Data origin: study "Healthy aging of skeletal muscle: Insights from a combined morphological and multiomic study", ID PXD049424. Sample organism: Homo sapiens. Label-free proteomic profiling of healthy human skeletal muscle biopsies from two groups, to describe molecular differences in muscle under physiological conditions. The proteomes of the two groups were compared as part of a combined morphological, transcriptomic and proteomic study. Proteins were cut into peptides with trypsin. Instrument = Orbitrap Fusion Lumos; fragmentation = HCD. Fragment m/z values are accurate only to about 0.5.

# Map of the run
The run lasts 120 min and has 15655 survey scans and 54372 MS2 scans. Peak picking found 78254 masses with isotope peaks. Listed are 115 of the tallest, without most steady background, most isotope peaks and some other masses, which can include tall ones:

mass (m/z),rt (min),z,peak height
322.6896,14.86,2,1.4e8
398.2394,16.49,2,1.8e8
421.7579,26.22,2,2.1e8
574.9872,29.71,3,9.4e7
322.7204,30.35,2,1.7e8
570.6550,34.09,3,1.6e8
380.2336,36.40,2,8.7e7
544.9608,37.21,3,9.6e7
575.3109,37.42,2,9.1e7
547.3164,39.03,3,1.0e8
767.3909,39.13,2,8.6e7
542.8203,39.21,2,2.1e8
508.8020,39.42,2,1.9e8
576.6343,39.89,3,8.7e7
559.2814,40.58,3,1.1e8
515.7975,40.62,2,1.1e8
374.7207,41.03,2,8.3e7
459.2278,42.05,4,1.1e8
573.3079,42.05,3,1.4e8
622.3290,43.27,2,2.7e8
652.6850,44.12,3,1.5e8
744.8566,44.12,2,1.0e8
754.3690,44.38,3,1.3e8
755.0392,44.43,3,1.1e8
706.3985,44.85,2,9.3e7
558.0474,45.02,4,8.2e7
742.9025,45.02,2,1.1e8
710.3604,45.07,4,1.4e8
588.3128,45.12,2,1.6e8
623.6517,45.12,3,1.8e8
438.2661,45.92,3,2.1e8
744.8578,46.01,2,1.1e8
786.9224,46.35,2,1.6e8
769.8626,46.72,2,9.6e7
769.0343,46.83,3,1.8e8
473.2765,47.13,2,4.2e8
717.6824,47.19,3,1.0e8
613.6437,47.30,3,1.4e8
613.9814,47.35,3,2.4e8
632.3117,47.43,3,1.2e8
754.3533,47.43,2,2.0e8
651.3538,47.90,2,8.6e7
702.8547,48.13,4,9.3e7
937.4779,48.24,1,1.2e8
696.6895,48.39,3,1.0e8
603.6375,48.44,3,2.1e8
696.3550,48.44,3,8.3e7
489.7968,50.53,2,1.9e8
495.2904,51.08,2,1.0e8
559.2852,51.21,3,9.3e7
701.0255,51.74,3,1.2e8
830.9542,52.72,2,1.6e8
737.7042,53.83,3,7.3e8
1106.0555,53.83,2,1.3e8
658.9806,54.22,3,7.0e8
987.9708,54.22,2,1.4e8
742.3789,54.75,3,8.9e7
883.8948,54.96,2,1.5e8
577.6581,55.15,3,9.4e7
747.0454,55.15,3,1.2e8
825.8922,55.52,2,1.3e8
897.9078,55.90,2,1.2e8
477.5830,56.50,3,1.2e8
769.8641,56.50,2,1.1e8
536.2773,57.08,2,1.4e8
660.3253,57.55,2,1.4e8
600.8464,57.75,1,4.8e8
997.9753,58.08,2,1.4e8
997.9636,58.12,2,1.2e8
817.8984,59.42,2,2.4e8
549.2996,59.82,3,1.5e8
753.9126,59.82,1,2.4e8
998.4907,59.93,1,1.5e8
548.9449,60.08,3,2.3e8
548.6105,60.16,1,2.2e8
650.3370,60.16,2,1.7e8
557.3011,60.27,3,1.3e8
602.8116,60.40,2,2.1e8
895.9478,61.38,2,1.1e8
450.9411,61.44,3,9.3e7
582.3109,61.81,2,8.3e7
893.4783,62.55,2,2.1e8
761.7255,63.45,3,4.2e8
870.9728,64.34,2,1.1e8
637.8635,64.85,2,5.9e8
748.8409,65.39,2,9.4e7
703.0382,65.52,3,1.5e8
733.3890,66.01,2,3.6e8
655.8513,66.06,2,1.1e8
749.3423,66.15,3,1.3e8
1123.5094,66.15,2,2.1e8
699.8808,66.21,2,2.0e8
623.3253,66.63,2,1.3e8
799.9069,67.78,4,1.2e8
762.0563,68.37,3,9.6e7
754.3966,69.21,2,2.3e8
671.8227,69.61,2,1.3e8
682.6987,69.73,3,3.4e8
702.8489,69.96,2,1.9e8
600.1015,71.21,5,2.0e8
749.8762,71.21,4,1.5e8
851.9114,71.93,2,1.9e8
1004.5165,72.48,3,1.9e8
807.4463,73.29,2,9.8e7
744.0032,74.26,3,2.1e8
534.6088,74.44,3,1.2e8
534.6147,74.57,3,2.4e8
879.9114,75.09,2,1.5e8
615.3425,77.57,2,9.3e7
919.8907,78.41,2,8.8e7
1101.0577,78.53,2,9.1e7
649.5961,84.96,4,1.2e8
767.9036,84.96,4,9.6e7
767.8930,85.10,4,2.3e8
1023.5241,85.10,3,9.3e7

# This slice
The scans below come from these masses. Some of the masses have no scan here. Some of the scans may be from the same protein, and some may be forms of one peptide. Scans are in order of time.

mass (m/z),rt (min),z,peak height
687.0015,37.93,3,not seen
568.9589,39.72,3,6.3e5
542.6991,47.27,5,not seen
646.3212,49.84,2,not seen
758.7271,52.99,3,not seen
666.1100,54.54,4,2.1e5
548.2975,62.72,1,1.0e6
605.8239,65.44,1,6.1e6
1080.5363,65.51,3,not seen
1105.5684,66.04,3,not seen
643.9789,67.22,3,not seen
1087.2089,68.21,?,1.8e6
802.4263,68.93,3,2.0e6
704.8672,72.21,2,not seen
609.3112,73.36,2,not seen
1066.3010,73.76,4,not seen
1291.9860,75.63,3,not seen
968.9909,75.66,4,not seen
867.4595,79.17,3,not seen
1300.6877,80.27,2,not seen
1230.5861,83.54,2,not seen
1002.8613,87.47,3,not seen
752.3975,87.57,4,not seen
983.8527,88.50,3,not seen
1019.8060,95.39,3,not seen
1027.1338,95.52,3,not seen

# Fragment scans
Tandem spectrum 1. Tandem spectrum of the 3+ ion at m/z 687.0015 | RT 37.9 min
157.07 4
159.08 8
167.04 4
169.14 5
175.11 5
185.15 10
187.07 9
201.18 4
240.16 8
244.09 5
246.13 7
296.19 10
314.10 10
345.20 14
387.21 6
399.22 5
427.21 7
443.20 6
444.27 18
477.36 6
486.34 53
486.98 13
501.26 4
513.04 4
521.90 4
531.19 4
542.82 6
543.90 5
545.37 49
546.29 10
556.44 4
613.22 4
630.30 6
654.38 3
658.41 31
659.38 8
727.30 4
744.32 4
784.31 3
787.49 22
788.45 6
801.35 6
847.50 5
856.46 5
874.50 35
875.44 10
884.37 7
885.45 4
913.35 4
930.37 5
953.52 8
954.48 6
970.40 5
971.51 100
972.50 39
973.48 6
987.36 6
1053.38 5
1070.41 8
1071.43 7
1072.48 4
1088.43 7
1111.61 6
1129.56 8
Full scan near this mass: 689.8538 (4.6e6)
Candidate: VSAENENGEGTPSEITVVAR (confidence 99%)
Peak identities: 971.51 y9; 486.34 y9++; 545.37 y5; 972.50 y9 isotope; 874.50 y8; 658.41 y6; 787.49 y7; 444.27 y4; 345.20 y3; 875.44 y8 isotope; 546.29 y5 isotope; 187.07 b2; 953.52 y9-H2O; 240.16 b3-H2O; 159.08 a2; 1070.41 b11-H2O; 659.38 y6 isotope; 1129.56 y11; 1088.43 b11; 427.21 y4-NH3; 246.13 y2; 1111.61 y11-H2O; 987.36 b10; 788.45 y7 isotope; 387.21 b4; 630.30 b6; 801.35 b8; 175.11 y1; 930.37 b9; 970.40 b10-NH3; 169.14 b2-H2O; 856.46 y8-H2O; 913.35 b9-NH3; 501.26 b5; 744.32 b7; 613.22 b6-NH3; 727.30 b7-NH3; 157.07 y1-H2O; 784.31 b8-NH3

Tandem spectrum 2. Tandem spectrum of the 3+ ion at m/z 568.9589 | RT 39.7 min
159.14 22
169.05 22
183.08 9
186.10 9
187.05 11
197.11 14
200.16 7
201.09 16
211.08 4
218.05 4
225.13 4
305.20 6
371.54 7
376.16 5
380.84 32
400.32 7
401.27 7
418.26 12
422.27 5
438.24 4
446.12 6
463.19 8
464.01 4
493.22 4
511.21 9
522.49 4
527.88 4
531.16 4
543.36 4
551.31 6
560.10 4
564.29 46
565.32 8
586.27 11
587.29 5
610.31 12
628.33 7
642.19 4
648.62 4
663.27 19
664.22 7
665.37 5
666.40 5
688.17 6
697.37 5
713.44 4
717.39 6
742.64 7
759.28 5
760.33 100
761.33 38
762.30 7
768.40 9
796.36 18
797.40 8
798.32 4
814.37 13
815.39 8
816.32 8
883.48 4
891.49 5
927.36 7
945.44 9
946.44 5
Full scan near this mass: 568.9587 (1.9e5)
Candidate: EVGKDVWMPVTSASAK (confidence 99%)
Peak identities: 760.33 y8; 564.29 y6; 761.33 y8 isotope; 380.84 y8++; 159.14 imm(W); 663.27 y7; 796.36 b7-H2O; 201.09 a2 or y2-NH3; 814.37 b7; 610.31 b6-H2O; 945.44 b8; 511.21 b5-H2O; 797.40 b7-H2O isotope; 463.19 y5; 815.39 b7 isotope; 565.32 y6 isotope; 664.22 y7 isotope; 628.33 b6; 927.36 b8-H2O; 305.20 y3; 376.16 y4; 891.49 y9; 946.44 b8 isotope; 218.05 y2; 211.08 b2-H2O

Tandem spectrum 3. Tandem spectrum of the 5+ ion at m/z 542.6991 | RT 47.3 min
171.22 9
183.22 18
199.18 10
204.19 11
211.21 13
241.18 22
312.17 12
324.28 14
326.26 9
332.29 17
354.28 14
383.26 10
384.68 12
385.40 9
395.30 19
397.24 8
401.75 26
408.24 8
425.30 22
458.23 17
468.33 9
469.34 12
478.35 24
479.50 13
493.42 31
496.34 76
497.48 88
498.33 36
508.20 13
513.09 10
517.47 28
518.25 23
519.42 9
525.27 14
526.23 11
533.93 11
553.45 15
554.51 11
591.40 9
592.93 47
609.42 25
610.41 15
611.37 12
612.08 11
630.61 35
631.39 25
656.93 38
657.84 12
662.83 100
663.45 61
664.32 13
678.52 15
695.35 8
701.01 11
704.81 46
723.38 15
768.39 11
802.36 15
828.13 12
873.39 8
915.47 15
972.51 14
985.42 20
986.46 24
Candidate: TPILAINPIDRPGEPENLHIADKGK with an M+1 precursor (confidence 55%); TPILAINPIDRPGEPEN[+0.9840]LHIADKGK (confidence 10%); TPILAINPIDR[+0.9840]PGEPENLHIADKGK (confidence 5%); other (confidence 30%)
Peak identities (best match): 662.83 y18+++; 496.34 b5; 592.93 y16+++; 704.81 y13++; 630.61 y17+++; 609.42 b6; 631.39 y6; 478.35 b5-H2O; 425.30 b4; 332.29 y3; 723.38 b7; 312.17 b3; 768.39 y7; 204.19 y2; 199.18 b2; 171.22 a2; 468.33 a5; 591.40 b6-H2O

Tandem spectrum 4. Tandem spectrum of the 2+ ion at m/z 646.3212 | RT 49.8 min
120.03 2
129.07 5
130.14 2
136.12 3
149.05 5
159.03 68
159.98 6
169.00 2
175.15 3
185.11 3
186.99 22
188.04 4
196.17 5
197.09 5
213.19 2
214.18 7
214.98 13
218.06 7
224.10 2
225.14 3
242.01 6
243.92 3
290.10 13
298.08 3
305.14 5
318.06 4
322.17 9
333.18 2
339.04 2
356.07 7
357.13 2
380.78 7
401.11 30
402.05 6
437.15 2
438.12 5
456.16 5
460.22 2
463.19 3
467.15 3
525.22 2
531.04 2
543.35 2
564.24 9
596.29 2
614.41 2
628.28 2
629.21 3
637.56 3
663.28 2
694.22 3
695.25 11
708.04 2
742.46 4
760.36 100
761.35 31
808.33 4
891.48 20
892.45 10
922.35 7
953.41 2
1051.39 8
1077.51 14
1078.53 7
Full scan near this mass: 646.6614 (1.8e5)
Compared with scan 2, the neutral mass is about 413.23 Da lighter. Shared peaks include that scan's y2, y3, y5, y6, y7, y8 and y9. Shifted by that mass: scan 2's b6 to 214.98 (b2 here), b7 to 401.11 (b3 here).
Candidate: DVWMPVTSASAK (confidence 99%)
Peak identities: 760.36 y8; 159.03 imm(W); 761.35 y8 isotope; 401.11 b3; 186.99 a2; 891.48 y9; 1077.51 y10; 214.98 b2; 892.45 y9 isotope; 564.24 y6; 218.06 y2; 1078.53 y10 isotope; 402.05 b3 isotope; 129.07 y1-H2O; 197.09 b2-H2O; 305.14 y3; 463.19 y5; 629.21 b5; 663.28 y7

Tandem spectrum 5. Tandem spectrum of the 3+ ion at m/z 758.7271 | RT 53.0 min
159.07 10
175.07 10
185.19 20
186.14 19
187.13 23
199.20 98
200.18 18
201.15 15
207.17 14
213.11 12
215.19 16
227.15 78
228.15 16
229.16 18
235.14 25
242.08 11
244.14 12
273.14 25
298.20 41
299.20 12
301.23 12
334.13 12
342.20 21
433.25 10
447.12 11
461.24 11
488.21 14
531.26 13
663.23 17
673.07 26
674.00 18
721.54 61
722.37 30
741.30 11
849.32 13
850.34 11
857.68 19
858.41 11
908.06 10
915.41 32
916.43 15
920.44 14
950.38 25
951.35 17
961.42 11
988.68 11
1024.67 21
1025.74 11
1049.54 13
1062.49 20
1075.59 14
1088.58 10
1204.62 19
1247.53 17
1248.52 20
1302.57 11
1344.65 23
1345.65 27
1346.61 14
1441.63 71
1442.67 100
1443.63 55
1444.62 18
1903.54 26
Candidate: IIAYVSGKPPPTVTWNMNER with an M+1 precursor (confidence 55%); other (confidence 45%)
Peak identities: 199.20 a2; 227.15 b2; 1441.63 y12; 721.54 y12++; 298.20 b3; 673.07 y11++; 950.38 y7; 1344.65 y11; 857.68 y15++; 951.35 y7 isotope; 1247.53 y10; 663.23 y5; 849.32 y6; 531.26 y4-H2O; 1049.54 y8; 988.68 y17++; 461.24 b4; 175.07 y1; 159.07 imm(W); 433.25 a4

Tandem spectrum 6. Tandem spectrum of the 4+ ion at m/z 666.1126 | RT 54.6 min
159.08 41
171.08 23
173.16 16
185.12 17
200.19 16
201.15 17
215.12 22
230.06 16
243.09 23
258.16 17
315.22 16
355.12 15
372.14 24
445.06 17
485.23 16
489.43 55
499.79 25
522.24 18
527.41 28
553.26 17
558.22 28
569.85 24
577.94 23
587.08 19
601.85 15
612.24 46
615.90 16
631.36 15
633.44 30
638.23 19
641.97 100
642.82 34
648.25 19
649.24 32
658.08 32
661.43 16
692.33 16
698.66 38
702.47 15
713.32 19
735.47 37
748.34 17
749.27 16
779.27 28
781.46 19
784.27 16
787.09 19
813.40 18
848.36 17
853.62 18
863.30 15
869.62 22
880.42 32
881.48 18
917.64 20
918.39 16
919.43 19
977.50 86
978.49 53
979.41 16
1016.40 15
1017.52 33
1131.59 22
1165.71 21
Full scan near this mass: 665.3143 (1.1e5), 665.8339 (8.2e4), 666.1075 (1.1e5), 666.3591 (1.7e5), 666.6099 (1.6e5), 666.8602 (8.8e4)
Candidate: AGKDIRPSDITQITSTPTSSMLTIK (confidence 99%)
Peak identities: 641.97 b12++; 977.50 y9; 489.43 y9++; 978.49 y9 isotope; 698.66 b13++; 880.42 y8; 527.41 b10++; 779.27 y7; 499.79 b14+++; 372.14 b4; 577.94 b11++; 243.09 b5++ or y2-NH3; 1165.71 y11; 919.43 y17++; 881.48 y8 isotope; 692.33 y6; 485.23 b5; 355.12 b4-NH3

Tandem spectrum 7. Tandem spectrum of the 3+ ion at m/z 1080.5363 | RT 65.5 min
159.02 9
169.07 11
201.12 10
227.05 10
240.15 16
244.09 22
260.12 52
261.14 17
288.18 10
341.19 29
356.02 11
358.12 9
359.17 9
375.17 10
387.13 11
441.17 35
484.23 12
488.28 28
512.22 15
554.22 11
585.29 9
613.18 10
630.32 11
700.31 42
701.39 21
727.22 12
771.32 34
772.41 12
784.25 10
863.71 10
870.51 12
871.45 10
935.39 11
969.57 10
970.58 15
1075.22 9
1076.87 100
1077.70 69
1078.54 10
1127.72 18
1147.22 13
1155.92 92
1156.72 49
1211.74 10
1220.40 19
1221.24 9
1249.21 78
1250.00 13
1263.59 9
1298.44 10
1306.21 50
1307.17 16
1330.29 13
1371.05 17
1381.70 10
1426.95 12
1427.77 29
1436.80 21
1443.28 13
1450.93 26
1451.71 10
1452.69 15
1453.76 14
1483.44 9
Relative to scan 1, this peptide measures about 1180.60 Da heavier. Shared peaks include that scan's b4 and b6. Shifted by that mass, divided by the ion's charge: that scan's y9++ to 1076.87 (y20++ here).
Candidate: VSAENENGEGTPSEITVVARDDVVAPDLDLK (confidence 99%)
Peak identities: 1076.87 y20++; 1155.92 y22++; 260.12 y2; 700.31 y6; 771.32 y7; 488.28 y4; 701.39 y6 isotope; 1220.40 y23++; 240.15 b3-H2O; 772.41 y7 isotope; 484.23 b5-NH3; 870.51 y8; 1426.95 y27++ or y13; 727.22 b7-NH3; 169.07 b2-H2O; 387.13 b4; 630.32 b6; 613.18 b6-NH3; 375.17 y3; 784.25 b8-NH3; 863.71 y16++; 969.57 y9; 358.12 y3-NH3; 159.02 a2; 585.29 y5-H2O

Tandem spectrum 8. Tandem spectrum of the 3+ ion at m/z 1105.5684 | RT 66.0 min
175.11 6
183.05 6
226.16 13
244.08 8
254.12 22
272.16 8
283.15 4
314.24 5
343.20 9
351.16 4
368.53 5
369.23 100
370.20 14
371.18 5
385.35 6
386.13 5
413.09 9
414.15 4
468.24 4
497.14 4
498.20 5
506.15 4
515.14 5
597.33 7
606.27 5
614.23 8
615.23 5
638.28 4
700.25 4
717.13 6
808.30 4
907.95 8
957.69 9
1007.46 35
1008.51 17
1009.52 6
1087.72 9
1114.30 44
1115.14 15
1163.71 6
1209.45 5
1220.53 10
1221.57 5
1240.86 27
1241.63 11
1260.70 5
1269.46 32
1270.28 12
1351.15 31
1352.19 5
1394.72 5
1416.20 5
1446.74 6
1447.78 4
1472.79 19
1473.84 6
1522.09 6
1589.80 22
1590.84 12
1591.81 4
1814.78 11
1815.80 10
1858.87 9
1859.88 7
Candidate: VTAVN[+0.9840]EYGPGVPTDVPKPVLASDPLSEPDPPR (confidence 35%); VTAVNEYGPGVPTDVPKPVLASDPLSEPDPPR with an M+1 precursor (confidence 25%); other (confidence 40%)
Peak identities (best match): 369.23 y3; 1114.30 y21++; 1007.46 y9; 1269.46 y25++; 1351.15 y26++; 1240.86 y24++; 1589.80 y15; 254.12 b3-H2O or y2-H2O; 1472.79 y28++; 1008.51 y9 isotope; 370.20 y3 isotope; 1590.84 y15 isotope; 1814.78 y17; 1815.80 y17 isotope; 957.69 y18++; 343.20 a4; 244.08 a3; 907.95 y17++; 597.33 b6-H2O; 175.11 y1; 1163.71 y22++; 183.05 b2-H2O; 1209.45 y11; 1416.20 b28++; 468.24 b5-H2O; 351.16 y3-H2O

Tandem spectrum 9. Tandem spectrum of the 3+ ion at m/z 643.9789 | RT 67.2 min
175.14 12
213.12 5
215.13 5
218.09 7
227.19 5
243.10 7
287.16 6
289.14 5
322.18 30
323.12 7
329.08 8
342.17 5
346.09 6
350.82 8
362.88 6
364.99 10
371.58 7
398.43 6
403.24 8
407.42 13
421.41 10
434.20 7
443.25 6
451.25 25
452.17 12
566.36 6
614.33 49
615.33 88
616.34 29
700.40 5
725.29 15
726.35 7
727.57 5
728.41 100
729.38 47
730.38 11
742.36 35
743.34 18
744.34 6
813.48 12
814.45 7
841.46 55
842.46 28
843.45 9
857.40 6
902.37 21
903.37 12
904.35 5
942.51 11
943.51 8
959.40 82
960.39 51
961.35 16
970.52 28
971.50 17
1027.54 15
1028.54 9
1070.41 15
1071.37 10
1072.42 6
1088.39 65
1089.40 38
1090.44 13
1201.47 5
Candidate: FRVPDLLEGC[+57.0215]Q[+0.9840]YEFR (confidence 75%); FRVPDLLEGC[+57.0215]QYEFR with an M+1 precursor (confidence 25%)
Peak identities (best match): 728.41 b6; 615.33 b5; 841.46 b7; 614.33 y4; 729.38 b6 isotope; 322.18 y2; 616.34 b5 isotope; 842.46 b7 isotope; 970.52 b8; 451.25 y3; 743.34 y5; 971.50 b8 isotope; 1027.54 b9; 725.29 y5-H2O; 903.37 y6; 175.14 y1; 421.41 b7++; 364.99 b6++; 1028.54 b9 isotope; 403.24 b3; 434.20 y3-NH3; 287.16 b2-NH3; 744.34 y5 isotope; 904.35 y6 isotope; 700.40 a6

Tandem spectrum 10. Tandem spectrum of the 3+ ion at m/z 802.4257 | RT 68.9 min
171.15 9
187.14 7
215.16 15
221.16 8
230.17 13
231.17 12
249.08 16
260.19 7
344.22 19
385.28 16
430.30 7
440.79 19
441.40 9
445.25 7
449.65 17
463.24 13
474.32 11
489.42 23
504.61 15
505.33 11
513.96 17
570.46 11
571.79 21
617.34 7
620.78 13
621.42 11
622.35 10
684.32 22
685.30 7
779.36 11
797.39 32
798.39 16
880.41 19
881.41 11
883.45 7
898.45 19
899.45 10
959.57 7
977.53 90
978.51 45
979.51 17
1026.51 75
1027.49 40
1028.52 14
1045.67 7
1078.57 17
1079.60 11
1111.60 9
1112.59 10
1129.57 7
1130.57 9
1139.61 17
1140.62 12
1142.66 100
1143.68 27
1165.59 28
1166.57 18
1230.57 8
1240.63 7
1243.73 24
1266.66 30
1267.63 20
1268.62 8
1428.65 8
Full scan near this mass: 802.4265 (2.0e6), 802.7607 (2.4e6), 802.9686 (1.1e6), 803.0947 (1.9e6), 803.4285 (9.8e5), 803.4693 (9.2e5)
Relative to scan 6, the neutral mass is about 256.17 Da lighter. Recurring here: that scan's y9, y9++ and y11. Shifted by that mass, divided by the ion's charge: scan 6's b11++ to 449.65 (b8++ here), b12++ to 513.96 (b9++ here), b13++ to 570.46 (b10++ here).
Candidate: DIRPSDITQITSTPTSSMLTIK (confidence 99%)
Peak identities: 977.53 y9; 1026.51 b9; 978.51 y9 isotope; 1027.49 b9 isotope; 797.39 b7; 1266.66 y12; 1165.59 y11; 489.42 y9++; 684.32 b6; 1267.63 y12 isotope; 440.79 y8++ or b8-H2O++; 880.41 y8 or b8-H2O; 344.22 y3-NH3; 898.45 b8; 1166.57 y11 isotope; 449.65 b8++; 513.96 b9++; 1078.57 y10; 1139.61 b10; 385.28 b3; 798.39 b7 isotope; 620.78 b11++; 1140.62 b10 isotope; 570.46 b10++; 1079.60 y10 isotope; 474.32 y4; 779.36 y7 or b7-H2O; 899.45 b8 isotope; 1130.57 b21++; 1111.60 a10; 1428.65 b13; 959.57 y9-H2O; 685.30 b6 isotope; 260.19 y2; 1240.63 b11

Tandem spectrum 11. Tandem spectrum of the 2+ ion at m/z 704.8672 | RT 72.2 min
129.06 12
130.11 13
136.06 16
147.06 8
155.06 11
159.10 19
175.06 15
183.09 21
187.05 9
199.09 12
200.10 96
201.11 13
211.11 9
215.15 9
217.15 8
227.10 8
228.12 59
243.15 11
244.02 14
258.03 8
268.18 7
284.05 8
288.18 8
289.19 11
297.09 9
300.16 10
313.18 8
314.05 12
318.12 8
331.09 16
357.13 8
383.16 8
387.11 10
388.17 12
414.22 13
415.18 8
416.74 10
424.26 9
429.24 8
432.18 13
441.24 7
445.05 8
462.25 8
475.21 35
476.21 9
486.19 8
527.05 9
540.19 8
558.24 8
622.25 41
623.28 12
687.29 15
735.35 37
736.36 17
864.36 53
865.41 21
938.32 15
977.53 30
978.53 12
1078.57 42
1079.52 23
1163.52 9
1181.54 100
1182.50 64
Candidate: NLCTLELFSVNR (confidence 99%)
Peak identities: 1181.54 y10; 200.10 a2; 1182.50 y10 isotope; 228.12 b2; 864.36 y7; 1078.57 y9; 622.25 y5; 735.35 y6; 475.21 y4; 977.53 y8; 1079.52 y9 isotope; 865.41 y7 isotope; 736.36 y6 isotope; 331.09 b3; 175.06 y1; 414.22 b4-H2O; 432.18 b4; 314.05 b3-NH3; 978.53 y8 isotope; 623.28 y5 isotope; 388.17 y3; 289.19 y2; 476.21 y4 isotope; 211.11 b2-NH3; 1163.52 y10-H2O; 313.18 b3-H2O

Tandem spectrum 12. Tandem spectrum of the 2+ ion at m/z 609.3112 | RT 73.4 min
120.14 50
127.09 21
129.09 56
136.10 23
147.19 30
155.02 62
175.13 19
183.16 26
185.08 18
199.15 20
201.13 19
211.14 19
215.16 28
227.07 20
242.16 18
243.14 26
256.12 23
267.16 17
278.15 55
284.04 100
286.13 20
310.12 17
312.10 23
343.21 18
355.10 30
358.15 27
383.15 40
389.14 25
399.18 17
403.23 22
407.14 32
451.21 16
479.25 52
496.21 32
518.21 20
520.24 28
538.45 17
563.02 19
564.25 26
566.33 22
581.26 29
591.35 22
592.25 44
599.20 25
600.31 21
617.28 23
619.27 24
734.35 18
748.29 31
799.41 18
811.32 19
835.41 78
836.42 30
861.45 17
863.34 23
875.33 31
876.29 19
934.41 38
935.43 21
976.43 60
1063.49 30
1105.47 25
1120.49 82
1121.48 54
Candidate: PGEVTDVIEMK (confidence 99%)
Peak identities: 284.04 b3; 1120.49 y10; 835.41 y7; 155.02 b2; 129.09 y1-H2O; 278.15 y2; 1121.48 y10 isotope; 383.15 b4; 934.41 y8; 407.14 y3; 836.42 y7 isotope; 1063.49 y9; 355.10 a4; 147.19 y1; 581.26 b6-H2O; 520.24 y4; 389.14 y3-H2O; 599.20 b6; 619.27 y5; 256.12 a3; 935.43 y8 isotope; 127.09 a2; 811.32 b8; 734.35 y6; 310.12 y5++

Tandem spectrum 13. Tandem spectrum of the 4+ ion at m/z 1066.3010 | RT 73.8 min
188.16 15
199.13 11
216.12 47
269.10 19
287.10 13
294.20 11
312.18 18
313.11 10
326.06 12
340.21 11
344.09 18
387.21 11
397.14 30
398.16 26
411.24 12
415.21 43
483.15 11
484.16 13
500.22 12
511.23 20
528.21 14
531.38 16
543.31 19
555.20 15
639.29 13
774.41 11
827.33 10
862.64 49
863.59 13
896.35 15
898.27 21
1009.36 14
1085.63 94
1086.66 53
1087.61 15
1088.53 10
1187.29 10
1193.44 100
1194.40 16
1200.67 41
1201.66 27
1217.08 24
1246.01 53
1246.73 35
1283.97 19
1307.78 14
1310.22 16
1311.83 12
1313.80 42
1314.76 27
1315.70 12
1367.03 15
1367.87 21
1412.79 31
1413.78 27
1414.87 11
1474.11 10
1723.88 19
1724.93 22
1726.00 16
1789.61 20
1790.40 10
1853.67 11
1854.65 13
Candidate: NTAGAISAPSESTETIIC[+57.0215]KDEYEAPTIVLDPTIKDGLTIK (confidence 99%)
Peak identities: 1193.44 y32+++; 1085.63 y10; 1246.01 y34+++; 1086.66 y10 isotope; 862.64 y16++; 216.12 b2; 415.21 b5; 1313.80 y12; 1200.67 y11; 1412.79 y13; 397.14 b5-H2O; 1413.78 y13 isotope; 1201.66 y11 isotope; 1314.76 y12 isotope; 1724.93 y16 isotope; 898.27 y17++; 511.23 b6-NH3; 1723.88 y16; 269.10 b3-H2O; 543.31 y10++; 344.09 b4; 531.38 y5; 188.16 a2; 528.21 b6; 287.10 b3; 500.22 b11++ or a6; 326.06 b4-H2O; 774.41 y7; 387.21 a5; 1474.11 y26++

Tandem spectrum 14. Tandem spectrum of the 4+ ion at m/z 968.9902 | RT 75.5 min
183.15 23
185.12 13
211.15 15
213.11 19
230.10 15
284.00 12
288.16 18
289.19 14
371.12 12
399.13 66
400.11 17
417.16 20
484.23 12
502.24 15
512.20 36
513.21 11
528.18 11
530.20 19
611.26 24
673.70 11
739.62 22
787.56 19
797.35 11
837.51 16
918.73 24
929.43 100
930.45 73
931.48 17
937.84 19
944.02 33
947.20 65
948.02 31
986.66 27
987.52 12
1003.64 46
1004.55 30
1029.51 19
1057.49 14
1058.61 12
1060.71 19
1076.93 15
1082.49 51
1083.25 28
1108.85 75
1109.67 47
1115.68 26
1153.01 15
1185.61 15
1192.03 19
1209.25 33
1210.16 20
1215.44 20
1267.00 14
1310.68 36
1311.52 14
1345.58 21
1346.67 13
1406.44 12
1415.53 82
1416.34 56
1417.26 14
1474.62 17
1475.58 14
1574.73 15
Candidate: ETADLVWTKPLSDGGSPILGYVVEC[+57.0215]QKPGTAQWNR (confidence 99%)
Peak identities: 929.43 y8; 1415.53 y26++; 1108.85 y19++; 930.45 y8 isotope; 399.13 b4-H2O; 947.20 y16++; 1082.49 y29+++; 1003.64 y17++; 512.20 b5-H2O; 1209.25 y22++; 944.02 y26+++; 986.66 y27+++; 611.26 b6-H2O; 918.73 y15++; 739.62 y19+++; 1345.58 y11; 417.16 b4; 530.20 b5; 787.56 y13++ or y21+++; 213.11 b2-H2O; 1474.62 y12; 400.11 b4-H2O isotope; 1153.01 y31+++; 1185.61 y10; 502.24 a5; 1057.49 y9; 1475.58 y12 isotope; 1267.00 y23++; 1346.67 y11 isotope; 284.00 b3-H2O; 1406.44 y26-H2O++; 513.21 b5-H2O isotope; 797.35 b7-H2O

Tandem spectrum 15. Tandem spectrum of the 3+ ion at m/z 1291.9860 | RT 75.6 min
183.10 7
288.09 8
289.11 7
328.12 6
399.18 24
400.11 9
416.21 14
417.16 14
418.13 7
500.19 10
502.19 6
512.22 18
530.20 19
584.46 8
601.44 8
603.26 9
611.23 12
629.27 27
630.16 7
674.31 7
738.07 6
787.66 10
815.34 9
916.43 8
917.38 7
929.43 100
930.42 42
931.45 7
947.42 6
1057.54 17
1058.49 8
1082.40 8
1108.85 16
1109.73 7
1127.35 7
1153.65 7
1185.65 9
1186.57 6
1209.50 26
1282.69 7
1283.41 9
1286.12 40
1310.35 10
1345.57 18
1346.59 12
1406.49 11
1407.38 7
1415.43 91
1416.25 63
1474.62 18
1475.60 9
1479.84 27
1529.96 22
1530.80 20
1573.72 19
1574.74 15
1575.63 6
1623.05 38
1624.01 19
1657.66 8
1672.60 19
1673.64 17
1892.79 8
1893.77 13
Candidate: ETADLVWTKPLSDGGSPILGYVVEC[+57.0215]QKPGTAQWNR with an M+1 precursor (confidence 55%); ETADLVWTKPLSDGGSPILGYVVEC[+57.0215]Q[+0.9840]KPGTAQWNR (confidence 25%); other (confidence 20%)
Peak identities (best match): 929.43 y8; 1415.43 y26++; 930.42 y8 isotope; 1623.05 y29++; 629.27 b6; 1209.50 y22++ or y33-NH3+++; 1529.96 y28++; 530.20 b5; 1573.72 y13; 1672.60 y30++; 512.22 b5-H2O; 1474.62 y12; 1345.57 y11; 1057.54 y9; 1108.85 y19++; 1574.74 y13 isotope; 417.16 b4; 611.23 b6-H2O; 1346.59 y11 isotope; 1310.35 y24++; 787.66 y21+++ or y13++; 1185.65 y10; 815.34 b7; 603.26 y4; 1475.60 y12 isotope; 1892.79 y16; 916.43 b8; 1082.40 y29+++; 1058.49 y9 isotope; 1657.66 b16; 630.16 b6 isotope; 674.31 y5; 947.42 y16++; 1186.57 y10 isotope; 738.07 y12++; 502.19 a5

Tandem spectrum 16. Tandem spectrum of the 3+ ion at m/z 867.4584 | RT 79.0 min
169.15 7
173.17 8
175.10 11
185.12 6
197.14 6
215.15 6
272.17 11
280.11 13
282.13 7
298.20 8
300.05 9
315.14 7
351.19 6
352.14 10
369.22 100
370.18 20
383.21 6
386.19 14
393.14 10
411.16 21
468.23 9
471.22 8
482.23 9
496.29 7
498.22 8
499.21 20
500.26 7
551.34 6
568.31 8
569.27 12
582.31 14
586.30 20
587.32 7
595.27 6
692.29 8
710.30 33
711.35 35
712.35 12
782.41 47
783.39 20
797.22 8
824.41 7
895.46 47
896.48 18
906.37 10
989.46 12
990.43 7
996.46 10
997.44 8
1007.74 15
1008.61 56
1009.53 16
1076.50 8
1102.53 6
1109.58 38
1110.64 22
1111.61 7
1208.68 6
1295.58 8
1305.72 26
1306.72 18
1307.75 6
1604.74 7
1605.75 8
Candidate: TAVNISPPSEPSDPVTILAENVPPR (confidence 99%)
Peak identities: 369.22 y3; 1008.61 y9; 782.41 y7; 895.46 y8; 1109.58 y10; 711.35 y6; 1305.72 y12; 1110.64 y10 isotope; 370.18 y3 isotope; 586.30 b6; 499.21 b5; 783.39 y7 isotope; 1306.72 y12 isotope; 896.48 y8 isotope; 1009.53 y9 isotope; 582.31 y5; 386.19 b4; 569.27 b6-NH3; 712.35 y6 isotope; 272.17 y2 or b3; 175.10 y1; 996.46 b10; 352.14 y3-NH3; 468.23 y4; 482.23 b5-NH3; 173.17 b2; 797.22 b16++; 997.44 b10 isotope; 471.22 a5; 1076.50 b11-NH3; 568.31 b6-H2O; 1295.58 b13; 1605.75 y15 isotope; 1604.74 y15; 587.32 b6 isotope; 500.26 b5 isotope; 351.19 y3-H2O; 185.12 y3++; 1208.68 y11

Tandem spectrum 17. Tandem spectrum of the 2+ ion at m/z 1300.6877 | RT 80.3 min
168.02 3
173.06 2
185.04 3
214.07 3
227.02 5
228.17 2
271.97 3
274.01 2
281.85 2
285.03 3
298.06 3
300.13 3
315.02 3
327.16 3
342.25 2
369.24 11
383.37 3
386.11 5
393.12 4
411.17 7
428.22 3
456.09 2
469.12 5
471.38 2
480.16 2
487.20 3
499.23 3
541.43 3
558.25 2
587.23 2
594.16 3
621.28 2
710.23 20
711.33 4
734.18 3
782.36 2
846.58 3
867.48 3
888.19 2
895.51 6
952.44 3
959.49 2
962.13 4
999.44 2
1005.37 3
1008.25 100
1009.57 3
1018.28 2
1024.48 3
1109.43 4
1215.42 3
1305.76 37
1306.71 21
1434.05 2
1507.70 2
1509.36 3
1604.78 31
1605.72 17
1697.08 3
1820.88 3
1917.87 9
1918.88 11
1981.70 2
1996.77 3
Same neutral mass as scan 16, in a different charge state. The peaks in common include that scan's b4, b5, y3, y7, y8, y10, y12 and y15.
Candidate: TAVNISPPSEPSDPVTILAENVPPR (confidence 99%)
Peak identities: 1008.25 y19++ or y9; 1305.76 y12; 1604.78 y15; 1306.71 y12 isotope; 1605.72 y15 isotope; 1918.88 y18 isotope; 369.24 y3; 1917.87 y18; 895.51 y8; 386.11 b4; 1109.43 y10; 499.23 b5; 1820.88 y17; 782.36 y7; 173.06 b2; 1507.70 y14; 471.38 a5; 558.25 a6; 959.49 y18++

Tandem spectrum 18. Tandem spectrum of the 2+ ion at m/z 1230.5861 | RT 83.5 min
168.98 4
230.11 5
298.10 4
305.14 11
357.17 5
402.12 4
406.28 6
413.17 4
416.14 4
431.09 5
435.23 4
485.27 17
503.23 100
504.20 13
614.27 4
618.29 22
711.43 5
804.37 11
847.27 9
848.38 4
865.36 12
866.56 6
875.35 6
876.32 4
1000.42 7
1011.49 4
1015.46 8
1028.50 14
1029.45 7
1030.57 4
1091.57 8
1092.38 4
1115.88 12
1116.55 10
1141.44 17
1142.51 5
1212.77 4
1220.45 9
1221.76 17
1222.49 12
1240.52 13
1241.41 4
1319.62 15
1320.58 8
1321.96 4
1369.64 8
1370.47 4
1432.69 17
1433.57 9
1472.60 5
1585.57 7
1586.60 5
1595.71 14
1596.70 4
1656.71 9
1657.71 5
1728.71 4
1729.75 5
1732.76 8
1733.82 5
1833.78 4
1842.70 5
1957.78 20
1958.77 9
Candidate: NDGGSPVTHYIVECLAWDPTGTK (confidence 99%)
Peak identities: 503.23 y5; 618.29 y6; 1957.78 b18; 1141.44 b11; 1221.76 precursor-H2O++; 1432.69 y13; 485.27 y5-H2O; 1319.62 y12; 1028.50 b10; 1595.71 y14; 504.20 y5 isotope; 1240.52 b12; 865.36 b9; 1115.88 y21++; 804.37 y7; 305.14 y3; 1220.45 y11; 1433.57 y13 isotope; 1656.71 b16; 847.27 b9-H2O; 1958.77 b18 isotope; 1369.64 b13; 1091.57 y10; 1732.76 y15; 1320.58 y12 isotope; 1015.46 y18++; 1585.57 b15; 1029.45 b10 isotope; 1000.42 a10; 875.35 y8; 866.56 b9 isotope; 406.28 y4; 1733.82 y15 isotope; 1586.60 b15 isotope; 1842.70 b17; 1472.60 b14; 1142.51 b11 isotope; 1657.71 b16 isotope; 431.09 b5; 1241.41 b12 isotope; 1596.70 y14 isotope; 1833.78 y16; 413.17 b5-H2O; 1092.38 y10 isotope; 1011.49 b10-NH3; 1370.47 b13 isotope; 876.32 y8 isotope

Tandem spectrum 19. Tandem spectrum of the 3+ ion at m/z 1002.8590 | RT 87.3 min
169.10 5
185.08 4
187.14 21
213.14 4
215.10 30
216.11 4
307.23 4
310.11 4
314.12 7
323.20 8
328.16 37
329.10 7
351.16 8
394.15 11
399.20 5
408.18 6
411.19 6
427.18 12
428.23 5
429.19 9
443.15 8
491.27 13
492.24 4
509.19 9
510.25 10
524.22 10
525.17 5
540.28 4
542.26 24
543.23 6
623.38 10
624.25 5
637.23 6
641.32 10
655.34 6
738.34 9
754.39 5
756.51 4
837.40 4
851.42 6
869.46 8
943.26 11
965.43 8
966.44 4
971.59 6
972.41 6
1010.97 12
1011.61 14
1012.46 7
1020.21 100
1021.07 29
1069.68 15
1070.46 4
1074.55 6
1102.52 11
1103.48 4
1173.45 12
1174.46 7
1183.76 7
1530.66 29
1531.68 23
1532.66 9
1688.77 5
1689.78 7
Candidate: TIIVDVLDVPGPVGTPFLAHNLTNESC[+57.0215]K (confidence 99%)
Peak identities: 1020.21 y19++; 328.16 b3; 215.10 b2; 1530.66 y13; 542.26 b5; 1531.68 y13 isotope; 187.14 a2; 1069.68 y20++ or b21-H2O++; 1173.45 y10; 427.18 b4; 1010.97 y19-H2O++; 394.15 y3; 1102.52 y9; 943.26 y17++; 641.32 b6; 524.22 b5-H2O; 738.34 y6; 869.46 b8; 965.43 y8; 1174.46 y10 isotope; 1689.78 y15 isotope; 1183.76 y22++; 971.59 y18++; 637.23 y5; 543.23 b5 isotope; 1688.77 y15; 399.20 a4; 754.39 b7; 307.23 y2; 1103.48 y9 isotope; 966.44 y8 isotope; 310.11 b3-H2O

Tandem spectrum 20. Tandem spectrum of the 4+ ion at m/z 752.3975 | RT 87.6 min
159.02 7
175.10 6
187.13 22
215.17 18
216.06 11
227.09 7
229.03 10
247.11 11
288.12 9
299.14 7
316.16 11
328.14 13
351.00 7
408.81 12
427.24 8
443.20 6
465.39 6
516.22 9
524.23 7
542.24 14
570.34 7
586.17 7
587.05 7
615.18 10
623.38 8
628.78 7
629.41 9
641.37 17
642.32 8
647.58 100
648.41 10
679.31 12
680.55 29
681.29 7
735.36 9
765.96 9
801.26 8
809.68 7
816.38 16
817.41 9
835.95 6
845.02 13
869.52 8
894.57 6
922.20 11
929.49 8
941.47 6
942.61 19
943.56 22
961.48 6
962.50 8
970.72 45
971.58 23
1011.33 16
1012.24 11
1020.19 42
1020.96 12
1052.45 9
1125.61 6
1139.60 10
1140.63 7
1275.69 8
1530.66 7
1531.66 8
Same neutral mass as scan 19, in a different charge state and at about the same time. Shared peaks include that scan's b2, b3, b4, b5, b6, b8, y13 and y19++.
Candidate: TIIVDVLDVPGPVGTPFLAHNLTNESC[+57.0215]K (confidence 99%)
Peak identities: 1020.19 y19++; 680.55 y19+++; 187.13 a2; 215.17 b2; 641.37 b6; 816.38 y14++; 542.24 b5; 328.14 b3; 845.02 y15++; 679.31 b14-H2O++; 765.96 y13++; 427.24 b4; 642.32 b6 isotope; 623.38 b6-H2O; 869.52 b8; 962.50 y18-H2O++; 1531.66 y13 isotope; 524.23 b5-H2O; 1530.66 y13; 894.57 y16++; 835.95 y15-H2O++

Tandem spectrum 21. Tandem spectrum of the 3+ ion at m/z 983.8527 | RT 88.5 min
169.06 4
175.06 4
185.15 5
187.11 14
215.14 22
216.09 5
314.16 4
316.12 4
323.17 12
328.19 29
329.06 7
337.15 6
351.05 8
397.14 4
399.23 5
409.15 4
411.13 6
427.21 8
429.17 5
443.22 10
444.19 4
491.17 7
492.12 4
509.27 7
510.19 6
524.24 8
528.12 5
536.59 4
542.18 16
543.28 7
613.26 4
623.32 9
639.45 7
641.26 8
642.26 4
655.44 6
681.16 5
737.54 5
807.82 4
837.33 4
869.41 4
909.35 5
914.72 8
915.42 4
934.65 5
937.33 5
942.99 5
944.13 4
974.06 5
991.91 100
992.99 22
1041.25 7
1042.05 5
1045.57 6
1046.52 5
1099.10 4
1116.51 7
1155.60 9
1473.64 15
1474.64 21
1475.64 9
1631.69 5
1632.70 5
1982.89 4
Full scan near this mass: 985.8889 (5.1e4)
Compared with scan 19, this peptide measures about 57.02 Da lighter. The peaks in common include that scan's b2, b3, b4, b5, b6 and b8. Shifted by that mass: that scan's y3 to 337.15, y6 to 681.16, y9 to 1045.57, y10 to 1116.51, y13 to 1473.64.
Candidate: TIIVDVLDVPGPVGTPFLAHNLTNESCK (confidence 99%)
Peak identities: 991.91 y19++; 328.19 b3; 215.14 b2; 542.18 b5; 1473.64 y13; 187.11 a2; 623.32 b6-H2O; 427.21 b4; 524.24 b5-H2O; 914.72 y17++; 641.26 b6; 1116.51 y10; 1041.25 y20++; 543.28 b5 isotope; 1045.57 y9; 337.15 y3; 942.99 y18++; 1632.70 y15 isotope; 1631.69 y15; 681.16 y6; 1046.52 y9 isotope; 399.23 a4; 409.15 b4-H2O; 869.41 b8; 642.26 b6 isotope; 169.06 y3++

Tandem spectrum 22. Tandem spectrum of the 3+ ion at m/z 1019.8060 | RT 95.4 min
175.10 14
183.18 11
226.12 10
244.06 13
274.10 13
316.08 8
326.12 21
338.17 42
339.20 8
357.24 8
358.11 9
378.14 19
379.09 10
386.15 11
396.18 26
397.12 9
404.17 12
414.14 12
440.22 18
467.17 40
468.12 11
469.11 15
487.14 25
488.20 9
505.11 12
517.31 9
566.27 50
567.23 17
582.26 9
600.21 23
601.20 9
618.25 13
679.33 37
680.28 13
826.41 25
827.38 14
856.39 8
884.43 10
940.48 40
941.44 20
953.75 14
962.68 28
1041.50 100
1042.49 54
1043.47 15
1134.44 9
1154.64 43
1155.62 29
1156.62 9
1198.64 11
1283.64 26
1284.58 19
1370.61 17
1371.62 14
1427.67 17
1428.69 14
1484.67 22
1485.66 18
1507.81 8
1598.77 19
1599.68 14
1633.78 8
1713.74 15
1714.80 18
Candidate: ENC[+57.0215]TISWENPLDNGGSEITNFIVEYR (confidence 99%)
Peak identities: 1041.50 y8; 1042.49 y8 isotope; 566.27 y4; 1154.64 y9; 338.17 y2; 467.17 y3; 940.48 y7; 679.33 y5; 1155.62 y9 isotope; 962.68 y17++; 1283.64 y10; 826.41 y6; 487.14 b4-H2O; 600.21 b5-H2O; 1484.67 y13; 941.44 y7 isotope; 1598.77 y14; 1284.58 y10 isotope; 1714.80 y15 isotope; 1485.66 y13 isotope; 567.23 y4 isotope; 1370.61 y11; 1427.67 y12; 1713.74 y15; 1428.69 y12 isotope; 1371.62 y11 isotope; 827.38 y6 isotope; 175.10 y1; 1599.68 y14 isotope; 618.25 b5; 244.06 b2; 680.28 y5 isotope; 404.17 b3; 505.11 b4; 386.15 b3-H2O; 468.12 y3 isotope; 226.12 b2-H2O; 1134.44 b9; 488.20 b4-H2O isotope

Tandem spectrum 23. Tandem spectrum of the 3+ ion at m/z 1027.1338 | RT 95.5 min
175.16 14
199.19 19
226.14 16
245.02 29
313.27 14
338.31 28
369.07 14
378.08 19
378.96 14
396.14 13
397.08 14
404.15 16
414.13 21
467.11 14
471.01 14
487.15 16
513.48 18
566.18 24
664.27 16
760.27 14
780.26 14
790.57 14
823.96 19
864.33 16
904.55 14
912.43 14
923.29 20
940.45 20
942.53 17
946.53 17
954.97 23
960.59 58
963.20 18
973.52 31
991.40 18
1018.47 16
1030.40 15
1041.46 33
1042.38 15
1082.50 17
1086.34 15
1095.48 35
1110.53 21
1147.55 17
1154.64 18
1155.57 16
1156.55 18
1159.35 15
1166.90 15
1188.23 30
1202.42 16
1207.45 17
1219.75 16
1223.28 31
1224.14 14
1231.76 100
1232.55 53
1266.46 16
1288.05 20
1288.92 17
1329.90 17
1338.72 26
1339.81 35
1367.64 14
Against scan 22, the neutral mass is about 21.98 Da heavier. Recurring here: scan 22's b3, y1, y2, y3, y4, y7, y8 and y9. Moved by the same mass, divided by the ion's charge: scan 22's y17++ to 973.52.
Candidate: ENC[+57.0215]TISWENPLDNGGSEITNFIVEYR plus a sodium ion in place of a proton (+21.982 Da), site not determined (confidence 90%)
Peak identities: 1231.76 y21++; 1095.48 y19++; 1041.46 y8; 973.52 y17++; 1188.23 y20++; 338.31 y2; 1338.72 y23++; 566.18 y4; 940.45 y7; 1288.05 y22++; 1154.64 y9; 226.14 b2-H2O; 1155.57 y9 isotope; 404.15 b3; 487.15 b4-H2O; 1042.38 y8 isotope; 1030.40 y18++; 467.11 y3; 175.16 y1

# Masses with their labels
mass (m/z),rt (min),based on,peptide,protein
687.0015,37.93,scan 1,VSAENENGEGTPSEITVVAR,TTN
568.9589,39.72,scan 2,EVGKDVWMPVTSASAK,TTN
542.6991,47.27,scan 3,TPILAINPIDRPGEPENLHIADKGK with an M+1 precursor (uncertain),"TTN, if the peptide is right"
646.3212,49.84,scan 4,DVWMPVTSASAK,TTN
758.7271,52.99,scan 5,IIAYVSGKPPPTVTWNMNER with an M+1 precursor (uncertain),"TTN, if the peptide is right"
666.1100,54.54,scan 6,AGKDIRPSDITQITSTPTSSMLTIK,TTN
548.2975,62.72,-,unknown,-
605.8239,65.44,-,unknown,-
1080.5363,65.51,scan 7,VSAENENGEGTPSEITVVARDDVVAPDLDLK,TTN
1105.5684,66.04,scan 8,VTAVN[+0.9840]EYGPGVPTDVPKPVLASDPLSEPDPPR (only a guess),"TTN, if the peptide is right"
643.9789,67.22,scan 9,FRVPDLLEGC[+57.0215]Q[+0.9840]YEFR (uncertain),TTN
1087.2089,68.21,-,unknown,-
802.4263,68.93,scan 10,DIRPSDITQITSTPTSSMLTIK,TTN
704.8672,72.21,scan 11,NLCTLELFSVNR,TTN
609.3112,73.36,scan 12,PGEVTDVIEMK,TTN
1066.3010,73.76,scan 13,NTAGAISAPSESTETIIC[+57.0215]KDEYEAPTIVLDPTIKDGLTIK,TTN
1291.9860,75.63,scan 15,ETADLVWTKPLSDGGSPILGYVVEC[+57.0215]QKPGTAQWNR with an M+1 precursor (uncertain),"TTN, if the peptide is right"
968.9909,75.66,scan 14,ETADLVWTKPLSDGGSPILGYVVEC[+57.0215]QKPGTAQWNR,TTN
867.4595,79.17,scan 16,TAVNISPPSEPSDPVTILAENVPPR,TTN
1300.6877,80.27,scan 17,TAVNISPPSEPSDPVTILAENVPPR,TTN
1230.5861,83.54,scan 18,NDGGSPVTHYIVECLAWDPTGTK,TTN
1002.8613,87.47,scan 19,TIIVDVLDVPGPVGTPFLAHNLTNESC[+57.0215]K,TTN
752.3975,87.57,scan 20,TIIVDVLDVPGPVGTPFLAHNLTNESC[+57.0215]K,TTN
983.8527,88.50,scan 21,TIIVDVLDVPGPVGTPFLAHNLTNESCK,TTN
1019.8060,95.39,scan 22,ENC[+57.0215]TISWENPLDNGGSEITNFIVEYR,TTN
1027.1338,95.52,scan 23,"ENC[+57.0215]TISWENPLDNGGSEITNFIVEYR and a sodium ion in place of a proton (+21.982 Da), position not fixed by the fragments",TTN

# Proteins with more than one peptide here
- Scans 1, 2, 4, 6, 7, 9, 10, 11, 12, 13, 14, 16, 17, 18, 19, 20, 21, 22 and 23: 15 peptides of Titin (TTN, Q8WZ42). These scans cover residues 16964-16986, 17433-17443, 17534-17561, 17880-17895, 17998-18012, 18745-18779, 18943-18968, 20197-20221, 20276-20287, 20882-20912, 21279-21318 and 21343-21367 of its 34350 residues. Scans 3, 5, 8 and 15 may belong here too.